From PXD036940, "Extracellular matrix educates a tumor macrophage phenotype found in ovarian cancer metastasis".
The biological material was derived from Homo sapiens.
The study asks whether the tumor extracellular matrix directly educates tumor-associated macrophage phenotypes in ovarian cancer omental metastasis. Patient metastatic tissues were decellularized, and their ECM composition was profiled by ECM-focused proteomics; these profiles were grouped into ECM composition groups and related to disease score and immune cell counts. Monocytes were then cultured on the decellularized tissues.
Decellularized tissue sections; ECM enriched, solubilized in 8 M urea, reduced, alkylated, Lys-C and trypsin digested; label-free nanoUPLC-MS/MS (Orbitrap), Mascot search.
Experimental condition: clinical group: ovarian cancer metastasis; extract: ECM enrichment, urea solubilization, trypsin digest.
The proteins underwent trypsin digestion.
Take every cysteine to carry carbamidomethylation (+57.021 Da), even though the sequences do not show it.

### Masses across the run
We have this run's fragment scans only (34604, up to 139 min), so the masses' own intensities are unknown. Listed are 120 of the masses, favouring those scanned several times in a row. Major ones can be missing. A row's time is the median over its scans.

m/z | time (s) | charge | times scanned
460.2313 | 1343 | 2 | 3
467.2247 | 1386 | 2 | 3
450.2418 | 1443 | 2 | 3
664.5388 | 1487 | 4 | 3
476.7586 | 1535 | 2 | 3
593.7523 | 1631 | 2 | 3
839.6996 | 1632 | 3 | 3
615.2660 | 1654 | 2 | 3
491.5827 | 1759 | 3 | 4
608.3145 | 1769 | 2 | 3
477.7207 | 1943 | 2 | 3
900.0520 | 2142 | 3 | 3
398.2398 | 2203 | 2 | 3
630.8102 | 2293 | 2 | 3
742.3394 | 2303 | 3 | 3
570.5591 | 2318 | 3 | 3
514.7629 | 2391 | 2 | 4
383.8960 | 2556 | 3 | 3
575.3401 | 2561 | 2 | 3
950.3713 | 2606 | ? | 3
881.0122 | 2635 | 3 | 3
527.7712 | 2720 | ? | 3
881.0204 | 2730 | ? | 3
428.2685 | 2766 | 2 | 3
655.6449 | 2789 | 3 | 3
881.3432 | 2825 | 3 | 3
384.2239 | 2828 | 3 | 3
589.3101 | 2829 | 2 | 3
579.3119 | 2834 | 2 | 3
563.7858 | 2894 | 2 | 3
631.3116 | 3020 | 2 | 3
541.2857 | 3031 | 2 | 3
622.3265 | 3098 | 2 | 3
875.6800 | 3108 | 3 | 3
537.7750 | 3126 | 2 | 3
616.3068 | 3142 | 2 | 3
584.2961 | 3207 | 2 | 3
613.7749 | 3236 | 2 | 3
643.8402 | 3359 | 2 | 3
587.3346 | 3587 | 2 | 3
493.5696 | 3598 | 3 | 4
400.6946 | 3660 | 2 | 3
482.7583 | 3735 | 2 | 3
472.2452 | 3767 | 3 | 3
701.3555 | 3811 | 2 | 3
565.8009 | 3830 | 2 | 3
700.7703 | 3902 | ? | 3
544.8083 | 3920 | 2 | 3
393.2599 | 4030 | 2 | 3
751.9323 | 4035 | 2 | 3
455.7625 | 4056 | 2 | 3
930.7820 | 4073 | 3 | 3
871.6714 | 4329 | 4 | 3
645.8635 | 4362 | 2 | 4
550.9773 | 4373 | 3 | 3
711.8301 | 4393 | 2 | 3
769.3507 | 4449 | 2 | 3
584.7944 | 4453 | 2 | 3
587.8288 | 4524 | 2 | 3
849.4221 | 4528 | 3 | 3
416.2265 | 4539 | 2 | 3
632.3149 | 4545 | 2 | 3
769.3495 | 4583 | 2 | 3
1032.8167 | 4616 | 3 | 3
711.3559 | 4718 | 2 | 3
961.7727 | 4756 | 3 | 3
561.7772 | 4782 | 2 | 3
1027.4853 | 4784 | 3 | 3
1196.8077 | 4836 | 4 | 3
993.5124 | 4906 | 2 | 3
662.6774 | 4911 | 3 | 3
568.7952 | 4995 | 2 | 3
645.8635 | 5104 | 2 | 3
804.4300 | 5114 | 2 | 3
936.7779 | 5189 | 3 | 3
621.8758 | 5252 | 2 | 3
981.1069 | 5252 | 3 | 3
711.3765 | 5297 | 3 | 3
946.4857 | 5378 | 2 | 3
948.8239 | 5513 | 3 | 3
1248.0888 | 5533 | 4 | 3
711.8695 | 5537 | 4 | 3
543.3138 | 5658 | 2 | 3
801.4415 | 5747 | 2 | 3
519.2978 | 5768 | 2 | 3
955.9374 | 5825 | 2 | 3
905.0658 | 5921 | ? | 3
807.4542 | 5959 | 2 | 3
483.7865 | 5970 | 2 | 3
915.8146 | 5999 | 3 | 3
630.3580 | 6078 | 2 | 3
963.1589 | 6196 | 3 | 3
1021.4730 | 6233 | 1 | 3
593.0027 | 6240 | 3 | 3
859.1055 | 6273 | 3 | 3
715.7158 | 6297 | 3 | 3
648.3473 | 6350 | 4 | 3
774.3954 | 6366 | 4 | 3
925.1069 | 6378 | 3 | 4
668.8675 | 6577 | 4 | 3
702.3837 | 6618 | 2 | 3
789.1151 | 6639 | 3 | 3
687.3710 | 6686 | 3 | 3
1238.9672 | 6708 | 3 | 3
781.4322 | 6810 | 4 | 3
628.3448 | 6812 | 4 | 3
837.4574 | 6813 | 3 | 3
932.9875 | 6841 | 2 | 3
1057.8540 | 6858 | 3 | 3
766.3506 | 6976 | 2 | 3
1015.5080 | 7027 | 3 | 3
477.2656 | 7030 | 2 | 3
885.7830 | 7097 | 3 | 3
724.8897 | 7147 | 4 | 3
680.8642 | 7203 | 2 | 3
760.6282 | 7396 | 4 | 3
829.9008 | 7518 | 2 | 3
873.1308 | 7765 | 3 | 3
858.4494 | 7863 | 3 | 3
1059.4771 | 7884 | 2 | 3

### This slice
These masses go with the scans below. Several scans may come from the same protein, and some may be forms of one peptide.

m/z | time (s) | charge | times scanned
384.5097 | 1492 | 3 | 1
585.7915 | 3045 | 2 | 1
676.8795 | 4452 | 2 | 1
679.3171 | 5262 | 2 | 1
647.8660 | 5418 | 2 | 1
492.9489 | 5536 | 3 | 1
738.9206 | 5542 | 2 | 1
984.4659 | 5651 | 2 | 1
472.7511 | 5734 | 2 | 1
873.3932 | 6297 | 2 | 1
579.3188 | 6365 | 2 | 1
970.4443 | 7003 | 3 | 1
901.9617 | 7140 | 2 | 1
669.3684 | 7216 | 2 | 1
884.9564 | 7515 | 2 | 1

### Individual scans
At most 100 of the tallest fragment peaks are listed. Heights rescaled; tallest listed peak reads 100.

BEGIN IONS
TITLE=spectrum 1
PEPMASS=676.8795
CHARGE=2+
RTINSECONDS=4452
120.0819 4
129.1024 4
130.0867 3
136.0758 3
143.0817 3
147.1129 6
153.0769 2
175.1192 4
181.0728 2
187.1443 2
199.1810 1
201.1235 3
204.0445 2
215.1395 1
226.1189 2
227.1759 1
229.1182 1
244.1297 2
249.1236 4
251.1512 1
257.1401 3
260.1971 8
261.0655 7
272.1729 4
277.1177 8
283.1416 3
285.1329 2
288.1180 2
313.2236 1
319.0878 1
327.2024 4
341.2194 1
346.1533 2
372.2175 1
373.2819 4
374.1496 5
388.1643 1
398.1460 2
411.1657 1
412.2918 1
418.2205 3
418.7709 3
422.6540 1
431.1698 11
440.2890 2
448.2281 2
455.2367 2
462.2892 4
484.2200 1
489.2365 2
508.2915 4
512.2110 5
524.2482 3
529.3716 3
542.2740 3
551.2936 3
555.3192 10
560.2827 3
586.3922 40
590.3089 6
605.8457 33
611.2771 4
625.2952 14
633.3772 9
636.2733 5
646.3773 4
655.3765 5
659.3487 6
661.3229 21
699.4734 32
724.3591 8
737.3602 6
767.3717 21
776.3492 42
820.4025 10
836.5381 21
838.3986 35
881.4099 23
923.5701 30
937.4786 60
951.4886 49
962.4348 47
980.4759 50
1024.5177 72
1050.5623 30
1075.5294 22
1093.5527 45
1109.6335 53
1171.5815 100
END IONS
Assignments: [(147.1129, "y1+"), (260.1971, "y2+"), (373.2819, "y3+"), (529.3716, "y5+"), (586.3922, "y6+"), (699.4734, "y7+"), (836.5381, "y8+"), (418.7709, "y8++"), (923.5701, "y9+"), (462.2892, "y9++"), (1109.6335, "y11+"), (555.3192, "y11++"), (605.8457, "y12++"), (143.0817, "b1+"), (244.1297, "b2+"), (767.3717, "b7+"), (881.4099, "b9+"), (980.4759, "b10+"), (1093.5527, "b11+"), (129.1024, "y1-H2O+"), (130.0867, "y1-NH3+"), (226.1189, "b2-H2O+"), (283.1416, "b3-H2O+"), (636.2733, "b6-H2O+"), (288.1180, "int(TGE)"), (327.2024, "int(IGGV)"), (411.1657, "int(GESH)")]
What it could be:
1) (carb)-VTGESHIGGVLLK [85%]
From: Fermitin family homolog 3 (FERMT3, Q86UX7)

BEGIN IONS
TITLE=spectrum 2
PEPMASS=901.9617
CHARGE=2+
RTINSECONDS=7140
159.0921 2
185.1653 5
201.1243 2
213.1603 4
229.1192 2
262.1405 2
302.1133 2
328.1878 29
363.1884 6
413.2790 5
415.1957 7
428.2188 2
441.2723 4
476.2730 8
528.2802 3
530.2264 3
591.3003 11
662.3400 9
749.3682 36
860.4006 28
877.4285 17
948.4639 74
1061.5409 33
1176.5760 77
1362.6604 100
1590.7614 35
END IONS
Assignments: [(262.1405, "y2+"), (363.1884, "y3+"), (476.2730, "y4+"), (591.3003, "y5+"), (662.3400, "y6+"), (749.3682, "y7+"), (877.4285, "y8+"), (948.4639, "y9+"), (1061.5409, "y10+"), (1176.5760, "y11+"), (1362.6604, "y12+"), (1590.7614, "y14+"), (213.1603, "b2+"), (328.1878, "b3+"), (441.2723, "b4+"), (860.4006, "y8-NH3+"), (185.1653, "a2+"), (413.2790, "a4+"), (201.1243, "int(ID-CO)"), (229.1192, "int(ID)"), (302.1133, "int(WD)"), (415.1957, "int(DLW)"), (528.2802, "int(IDLW)"), (530.2264, "int(DLWD)"), (159.0921, "Imm-W")]
What it could be:
1) VIDLWDLAQSAN(deam)LTDK [99%]
From: Alpha-2-macroglobulin receptor-associated protein (LRPAP1, P30533)

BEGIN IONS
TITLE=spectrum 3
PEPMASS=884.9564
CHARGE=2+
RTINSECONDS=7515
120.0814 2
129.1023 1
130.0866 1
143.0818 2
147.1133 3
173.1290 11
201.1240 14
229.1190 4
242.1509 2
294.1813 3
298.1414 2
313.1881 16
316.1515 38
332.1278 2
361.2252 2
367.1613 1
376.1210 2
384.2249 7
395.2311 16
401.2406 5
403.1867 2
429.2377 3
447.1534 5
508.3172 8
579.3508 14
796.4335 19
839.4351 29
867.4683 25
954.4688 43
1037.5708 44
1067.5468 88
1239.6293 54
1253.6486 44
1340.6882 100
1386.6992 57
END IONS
Assignments: [(147.1133, "y1+"), (294.1813, "y2+"), (395.2311, "y3+"), (508.3172, "y4+"), (579.3508, "y5+"), (839.4351, "y7+"), (954.4688, "y8+"), (1067.5468, "y9+"), (1253.6486, "y11+"), (1340.6882, "y12+"), (201.1240, "b2+"), (316.1515, "b3+"), (429.2377, "b4+"), (129.1023, "y1-H2O+"), (130.0866, "y1-NH3+"), (298.1414, "b3-H2O+"), (173.1290, "a2+"), (401.2406, "a4+"), (229.1190, "int(ID)"), (332.1278, "int(MEA)"), (376.1210, "int(DME)"), (403.1867, "int(DISS)"), (447.1534, "int(DMEA)"), (120.0814, "Imm-F")]
What it could be:
1) SIDISSVLDMEAITFK [99%]
From: Calpain-1 catalytic subunit (CAPN1, P07384)

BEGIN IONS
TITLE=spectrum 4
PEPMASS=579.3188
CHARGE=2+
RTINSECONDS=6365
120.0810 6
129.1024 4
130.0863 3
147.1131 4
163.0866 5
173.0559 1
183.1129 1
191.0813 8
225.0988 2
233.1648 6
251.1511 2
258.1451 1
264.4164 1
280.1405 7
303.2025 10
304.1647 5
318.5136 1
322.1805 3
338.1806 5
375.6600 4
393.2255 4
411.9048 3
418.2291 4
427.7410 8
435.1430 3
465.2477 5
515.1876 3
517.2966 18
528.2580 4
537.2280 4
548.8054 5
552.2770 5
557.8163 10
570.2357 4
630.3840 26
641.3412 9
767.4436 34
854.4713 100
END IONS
Assignments: [(147.1131, "y1+"), (303.2025, "y3+"), (418.2291, "y4+"), (517.2966, "y5+"), (630.3840, "y6+"), (767.4436, "y7+"), (854.4713, "y8+"), (427.7410, "y8++"), (191.0813, "b1+"), (304.1647, "b2+"), (528.2580, "b4+"), (641.3412, "b5+"), (129.1024, "y1-H2O+"), (130.0863, "y1-NH3+"), (163.0866, "a1+"), (173.0559, "int(DG)"), (225.0988, "int(SH)"), (251.1511, "int(HL)"), (338.1806, "int(LSH)"), (465.2477, "int(HLVD)"), (120.0810, "Imm-F")]
What it could be:
1) (carb)-FLSHLVDGVK [85%]
From: Exportin-7 (XPO7, Q9UIA9)

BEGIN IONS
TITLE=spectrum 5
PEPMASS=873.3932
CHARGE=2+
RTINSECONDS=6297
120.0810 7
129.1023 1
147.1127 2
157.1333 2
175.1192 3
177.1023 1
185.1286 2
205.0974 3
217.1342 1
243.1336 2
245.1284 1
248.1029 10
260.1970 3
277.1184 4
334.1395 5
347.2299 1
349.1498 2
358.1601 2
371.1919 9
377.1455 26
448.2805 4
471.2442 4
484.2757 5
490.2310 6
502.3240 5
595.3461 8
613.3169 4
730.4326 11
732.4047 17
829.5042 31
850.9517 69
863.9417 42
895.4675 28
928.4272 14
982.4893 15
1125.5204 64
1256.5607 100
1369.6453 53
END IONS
Assignments: [(147.1127, "y1+"), (260.1970, "y2+"), (347.2299, "y3+"), (448.2805, "y4+"), (595.3461, "y5+"), (732.4047, "y6+"), (895.4675, "y7+"), (1125.5204, "y9+"), (1256.5607, "y10+"), (1369.6453, "y11+"), (248.1029, "b2+"), (377.1455, "b3+"), (490.2310, "b4+"), (129.1023, "y1-H2O+"), (349.1498, "a3+"), (243.1336, "int(EL)"), (277.1184, "int(FE)"), (120.0810, "Imm-F")]
What it could be:
1) (carb)-GFELMDDYHFTSIK [80%]
From: Myeloid cell nuclear differentiation antigen (MNDA, P41218), if the peptide is right

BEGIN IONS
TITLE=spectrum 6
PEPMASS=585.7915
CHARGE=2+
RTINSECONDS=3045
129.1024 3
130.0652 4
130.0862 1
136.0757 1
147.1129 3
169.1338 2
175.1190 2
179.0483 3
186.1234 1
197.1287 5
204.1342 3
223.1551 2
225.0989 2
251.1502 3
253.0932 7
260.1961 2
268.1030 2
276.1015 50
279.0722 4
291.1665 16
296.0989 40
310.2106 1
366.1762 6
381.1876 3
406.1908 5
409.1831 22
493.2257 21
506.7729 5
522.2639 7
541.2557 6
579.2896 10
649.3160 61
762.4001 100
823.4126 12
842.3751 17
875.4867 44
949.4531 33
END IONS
Assignments: [(147.1129, "y1+"), (204.1342, "y2+"), (291.1665, "y3+"), (406.1908, "y4+"), (493.2257, "y5+"), (649.3160, "y7+"), (762.4001, "y8+"), (875.4867, "y9+"), (506.7729, "y10++"), (296.0989, "b2+"), (409.1831, "b3+"), (522.2639, "b4+"), (579.2896, "b5+"), (129.1024, "y1-H2O+"), (130.0862, "y1-NH3+"), (186.1234, "y2-H2O+"), (268.1030, "a2+"), (381.1876, "a3+"), (223.1551, "int(HL-CO)"), (251.1502, "int(HL)")]
What it could be:
1) (carb)-DHLLGVSDSGK [90%]
From: Guanine deaminase (GDA, Q9Y2T3)

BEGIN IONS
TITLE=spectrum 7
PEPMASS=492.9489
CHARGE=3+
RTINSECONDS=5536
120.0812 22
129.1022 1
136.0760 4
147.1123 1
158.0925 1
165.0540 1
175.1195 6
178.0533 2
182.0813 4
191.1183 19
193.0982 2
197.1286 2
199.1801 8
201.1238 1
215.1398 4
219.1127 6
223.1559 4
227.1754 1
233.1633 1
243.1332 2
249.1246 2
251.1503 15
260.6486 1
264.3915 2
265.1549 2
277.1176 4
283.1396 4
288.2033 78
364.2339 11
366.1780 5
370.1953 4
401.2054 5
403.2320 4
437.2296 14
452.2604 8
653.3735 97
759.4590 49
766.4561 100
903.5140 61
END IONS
Assignments: [(175.1195, "y1+"), (288.2033, "y2+"), (403.2320, "y3+"), (653.3735, "y5+"), (766.4561, "y6+"), (903.5140, "y7+"), (452.2604, "y7++"), (219.1127, "b2+"), (158.0925, "y1-NH3+"), (191.1183, "a2+"), (199.1801, "int(LL-CO)"), (215.1398, "int(EL-CO)"), (223.1559, "int(LH-CO)"), (227.1754, "int(LL)"), (243.1332, "int(EL)"), (249.1246, "int(FE-CO)"), (251.1503, "int(LH)"), (277.1176, "int(FE)"), (364.2339, "int(LLH)"), (366.1780, "int(HLD)"), (120.0812, "Imm-F")]
What it could be:
1) AFELLHLHLDLR [99%]
From: Aminopeptidase B (RNPEP, Q9H4A4)

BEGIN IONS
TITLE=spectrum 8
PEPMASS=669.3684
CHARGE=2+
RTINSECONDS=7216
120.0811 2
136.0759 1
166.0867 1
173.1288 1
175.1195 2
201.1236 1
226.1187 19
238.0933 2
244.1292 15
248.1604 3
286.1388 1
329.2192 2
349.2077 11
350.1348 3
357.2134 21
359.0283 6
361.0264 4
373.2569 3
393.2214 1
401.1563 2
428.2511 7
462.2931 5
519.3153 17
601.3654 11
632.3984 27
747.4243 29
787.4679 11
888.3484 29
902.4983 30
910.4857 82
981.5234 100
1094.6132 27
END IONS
Assignments: [(248.1604, "y2+"), (349.2077, "y3+"), (462.2931, "y4+"), (519.3153, "y5+"), (632.3984, "y6+"), (747.4243, "y7+"), (910.4857, "y8+"), (981.5234, "y9+"), (1094.6132, "y10+"), (244.1292, "b2+"), (357.2134, "b3+"), (428.2511, "b4+"), (226.1187, "b2-H2O+"), (329.2192, "a3+"), (286.1388, "int(DLG)"), (350.1348, "int(AYD)"), (136.0759, "Imm-Y")]
What it could be:
1) (carb)-SLLAYDLGLTTK [85%]
From: Myeloid cell nuclear differentiation antigen (MNDA, P41218)

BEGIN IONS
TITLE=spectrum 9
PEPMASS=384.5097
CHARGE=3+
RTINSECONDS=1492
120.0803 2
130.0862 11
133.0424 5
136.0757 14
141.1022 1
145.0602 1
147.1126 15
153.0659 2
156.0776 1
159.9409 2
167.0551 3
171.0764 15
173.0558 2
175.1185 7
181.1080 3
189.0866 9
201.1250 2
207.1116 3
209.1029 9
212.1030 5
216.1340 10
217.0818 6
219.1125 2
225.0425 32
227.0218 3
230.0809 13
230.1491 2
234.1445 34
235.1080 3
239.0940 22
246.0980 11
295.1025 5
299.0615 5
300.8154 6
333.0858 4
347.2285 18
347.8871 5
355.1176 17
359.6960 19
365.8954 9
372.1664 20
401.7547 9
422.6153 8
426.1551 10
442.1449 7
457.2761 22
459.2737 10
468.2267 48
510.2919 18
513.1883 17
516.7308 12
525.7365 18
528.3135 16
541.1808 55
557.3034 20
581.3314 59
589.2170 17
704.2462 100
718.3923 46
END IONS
Assignments: [(147.1126, "y1+"), (234.1445, "y2+"), (347.2285, "y3+"), (510.2919, "y4+"), (581.3314, "y5+"), (718.3923, "y6+"), (359.6960, "y6++"), (468.2267, "y8++"), (525.7365, "y9++"), (217.0818, "b2+"), (130.0862, "y1-NH3+"), (216.1340, "y2-H2O+"), (516.7308, "y9-H2O++"), (189.0866, "a2+"), (333.0858, "int(DGC)"), (355.1176, "int(GCH)"), (372.1664, "int(HAY)"), (426.1551, "int(GCHA)"), (133.0424, "Imm-C(cam)"), (136.0757, "Imm-Y")]
What it could be:
1) TDGCHAYLSK [99%]
From: Adenylyl cyclase-associated protein 1 (CAP1, Q01518)

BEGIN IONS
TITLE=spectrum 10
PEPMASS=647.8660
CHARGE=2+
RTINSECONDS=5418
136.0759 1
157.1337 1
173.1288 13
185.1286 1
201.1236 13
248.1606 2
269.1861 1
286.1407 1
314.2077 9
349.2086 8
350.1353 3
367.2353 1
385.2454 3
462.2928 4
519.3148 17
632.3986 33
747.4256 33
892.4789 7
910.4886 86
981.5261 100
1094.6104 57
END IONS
Relative to scan 8, the neutral mass is about 43.00 Da lighter. Recurring here: that scan's y3+, y4+, y5+, y6+, y7+, y8+, y9+ and y10+. Moved by the same mass: scan 8's b2+ to 201.1236, b3+ to 314.2077, b4+ to 385.2454.
Assignments: [(248.1606, "y2+"), (349.2086, "y3+"), (462.2928, "y4+"), (519.3148, "y5+"), (632.3986, "y6+"), (747.4256, "y7+"), (910.4886, "y8+"), (981.5261, "y9+"), (1094.6104, "y10+"), (201.1236, "b2+"), (314.2077, "b3+"), (385.2454, "b4+"), (892.4789, "y8-H2O+"), (367.2353, "b4-H2O+"), (173.1288, "a2+"), (157.1337, "int(LA-CO)"), (185.1286, "int(LA)"), (286.1407, "int(DLG)"), (350.1353, "int(AYD)"), (136.0759, "Imm-Y")]
What it could be:
1) SLLAYDLGLTTK [99%]
From: Myeloid cell nuclear differentiation antigen (MNDA, P41218)

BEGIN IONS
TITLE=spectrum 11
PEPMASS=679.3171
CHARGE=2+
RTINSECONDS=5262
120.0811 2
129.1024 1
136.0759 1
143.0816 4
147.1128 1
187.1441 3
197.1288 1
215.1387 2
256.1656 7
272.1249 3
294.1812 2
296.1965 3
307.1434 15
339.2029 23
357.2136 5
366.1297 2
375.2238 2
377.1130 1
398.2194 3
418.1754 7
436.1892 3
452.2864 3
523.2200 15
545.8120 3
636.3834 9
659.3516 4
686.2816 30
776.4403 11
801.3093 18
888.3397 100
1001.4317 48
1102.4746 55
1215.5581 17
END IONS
Assignments: [(147.1128, "y1+"), (307.1434, "y2+"), (436.1892, "y3+"), (523.2200, "y4+"), (686.2816, "y5+"), (801.3093, "y6+"), (888.3397, "y7+"), (1001.4317, "y8+"), (1102.4746, "y9+"), (1215.5581, "y10+"), (143.0816, "b1+"), (256.1656, "b2+"), (357.2136, "b3+"), (129.1024, "y1-H2O+"), (418.1754, "y3-H2O+"), (339.2029, "b3-H2O+"), (452.2864, "b4-H2O+"), (187.1441, "int(IT-CO)"), (197.1288, "int(IT-H2O)"), (215.1387, "int(IT)"), (366.1297, "int(SDY)"), (377.1130, "int(SEC)"), (136.0759, "Imm-Y")]
What it could be:
1) (carb)-VITISDYSECK [80%]
From: Myeloid cell nuclear differentiation antigen (MNDA, P41218), if the peptide is right

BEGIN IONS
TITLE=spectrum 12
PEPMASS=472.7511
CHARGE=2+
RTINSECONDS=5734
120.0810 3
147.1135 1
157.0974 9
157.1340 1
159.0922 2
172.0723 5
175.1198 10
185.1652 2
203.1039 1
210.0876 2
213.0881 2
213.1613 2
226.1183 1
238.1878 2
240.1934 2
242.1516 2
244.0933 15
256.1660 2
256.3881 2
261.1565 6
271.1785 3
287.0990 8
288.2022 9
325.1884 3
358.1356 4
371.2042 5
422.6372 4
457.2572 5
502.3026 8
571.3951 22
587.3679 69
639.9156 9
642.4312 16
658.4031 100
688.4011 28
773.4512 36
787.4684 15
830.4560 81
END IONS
Assignments: [(175.1198, "y1+"), (288.2022, "y2+"), (587.3679, "y4+"), (658.4031, "y5+"), (830.4560, "y7+"), (172.0723, "b2+"), (287.0990, "b3+"), (358.1356, "b4+"), (271.1785, "y2-NH3+"), (457.2572, "y3-NH3+"), (244.0933, "int(GDA)"), (159.0922, "Imm-W")]
What it could be:
1) (carb)-AGDALWLR [90%]
From: Fermitin family homolog 3 (FERMT3, Q86UX7)

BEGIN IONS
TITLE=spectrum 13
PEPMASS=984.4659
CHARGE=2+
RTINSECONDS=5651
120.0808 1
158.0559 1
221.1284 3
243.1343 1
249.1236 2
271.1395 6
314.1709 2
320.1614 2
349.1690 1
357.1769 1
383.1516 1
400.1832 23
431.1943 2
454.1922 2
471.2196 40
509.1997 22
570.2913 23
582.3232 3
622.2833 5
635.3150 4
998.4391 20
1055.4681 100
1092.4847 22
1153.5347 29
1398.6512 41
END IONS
Assignments: [(349.1690, "y3+"), (509.1997, "y4+"), (622.2833, "y5+"), (998.4391, "y9+"), (1055.4681, "y10+"), (635.3150, "y12++"), (1398.6512, "y13+"), (158.0559, "b1+"), (271.1395, "b2+"), (400.1832, "b3+"), (471.2196, "b4+"), (570.2913, "b5+"), (383.1516, "b3-NH3+"), (454.1922, "b4-NH3+"), (243.1343, "int(LE)"), (314.1709, "int(LEA)")]
What it could be:
1) (carb)-NLEAVETLGSTSTICSDK [90%]
From: Sodium/potassium-transporting ATPase subunit alpha-1 (ATP1A1, P05023) (or a close relative)

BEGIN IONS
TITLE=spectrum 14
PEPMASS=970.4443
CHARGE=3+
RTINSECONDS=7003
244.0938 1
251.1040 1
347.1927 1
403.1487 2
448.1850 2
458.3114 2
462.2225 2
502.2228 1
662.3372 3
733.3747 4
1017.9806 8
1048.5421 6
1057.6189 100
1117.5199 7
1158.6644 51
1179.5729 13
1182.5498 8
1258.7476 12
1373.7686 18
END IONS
Assignments: [(347.1927, "y3+"), (462.2225, "y4+"), (662.3372, "y6+"), (733.3747, "y7+"), (1048.5421, "y10+"), (1179.5729, "y11+"), (1017.9806, "y19++"), (1117.5199, "y21++"), (448.1850, "b4+")]
What it could be:
1) GFQDVEAQAATCN(deam)HTVMALMASLDAEK [80%]
2) GFQDVEAQ(deam)AATCNHTVMALMASLDAEK [5%]
From: Bone marrow stromal antigen 2 (BST2, Q10589)

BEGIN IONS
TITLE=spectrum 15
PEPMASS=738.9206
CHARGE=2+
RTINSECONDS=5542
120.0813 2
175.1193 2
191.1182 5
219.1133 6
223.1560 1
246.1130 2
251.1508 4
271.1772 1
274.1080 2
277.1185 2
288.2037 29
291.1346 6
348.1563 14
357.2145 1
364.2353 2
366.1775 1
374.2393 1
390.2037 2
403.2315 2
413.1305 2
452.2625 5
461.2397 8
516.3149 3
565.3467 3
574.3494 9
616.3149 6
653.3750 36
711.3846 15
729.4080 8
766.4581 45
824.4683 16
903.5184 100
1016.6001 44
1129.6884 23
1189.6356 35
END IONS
The same neutral mass as scan 7, in a different charge state and at about the same time. Recurring here: that scan's b2+, y1+, y2+, y3+, y5+, y6+, y7+ and y7++.
Assignments: [(175.1193, "y1+"), (288.2037, "y2+"), (403.2315, "y3+"), (516.3149, "y4+"), (653.3750, "y5+"), (766.4581, "y6+"), (903.5184, "y7+"), (452.2625, "y7++"), (1016.6001, "y8+"), (1129.6884, "y9+"), (565.3467, "y9++"), (219.1133, "b2+"), (348.1563, "b3+"), (461.2397, "b4+"), (711.3846, "b6+"), (824.4683, "b7+"), (1189.6356, "b10+"), (271.1772, "y2-NH3+"), (191.1182, "a2+"), (223.1560, "int(LH-CO)"), (251.1508, "int(LH)"), (277.1185, "int(FE)"), (364.2353, "int(LLH)"), (366.1775, "int(HLD)"), (390.2037, "int(FEL)"), (120.0813, "Imm-F")]
What it could be:
1) AFELLHLHLDLR [99%]
From: Aminopeptidase B (RNPEP, Q9H4A4)

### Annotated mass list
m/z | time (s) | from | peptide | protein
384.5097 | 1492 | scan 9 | TDGCHAYLSK | CAP1
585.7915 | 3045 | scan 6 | (carb)-DHLLGVSDSGK | GDA
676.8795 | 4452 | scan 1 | (carb)-VTGESHIGGVLLK | FERMT3
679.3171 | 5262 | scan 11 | (carb)-VITISDYSECK (uncertain) | MNDA, if the peptide is right
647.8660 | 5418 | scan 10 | SLLAYDLGLTTK | MNDA
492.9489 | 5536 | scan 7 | AFELLHLHLDLR | RNPEP
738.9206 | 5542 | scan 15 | AFELLHLHLDLR | RNPEP
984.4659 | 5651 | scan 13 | (carb)-NLEAVETLGSTSTICSDK | ATP1A1 (or a close relative)
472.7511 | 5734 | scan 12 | (carb)-AGDALWLR | FERMT3
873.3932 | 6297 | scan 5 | (carb)-GFELMDDYHFTSIK (uncertain) | MNDA, if the peptide is right
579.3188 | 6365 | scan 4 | (carb)-FLSHLVDGVK | XPO7
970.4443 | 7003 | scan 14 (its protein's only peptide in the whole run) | GFQDVEAQAATCN(deam)HTVMALMASLDAEK (uncertain) | BST2 (rests on one peptide)
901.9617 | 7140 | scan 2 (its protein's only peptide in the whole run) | VIDLWDLAQSAN(deam)LTDK | LRPAP1 (rests on one peptide)
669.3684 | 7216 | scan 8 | (carb)-SLLAYDLGLTTK | MNDA
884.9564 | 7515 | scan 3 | SIDISSVLDMEAITFK | CAPN1

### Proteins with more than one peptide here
- Scans 1 and 12: 2 peptides of Fermitin family homolog 3 (FERMT3, Q86UX7). These scans cover residues 36-48 and 243-250 of its 667 residues.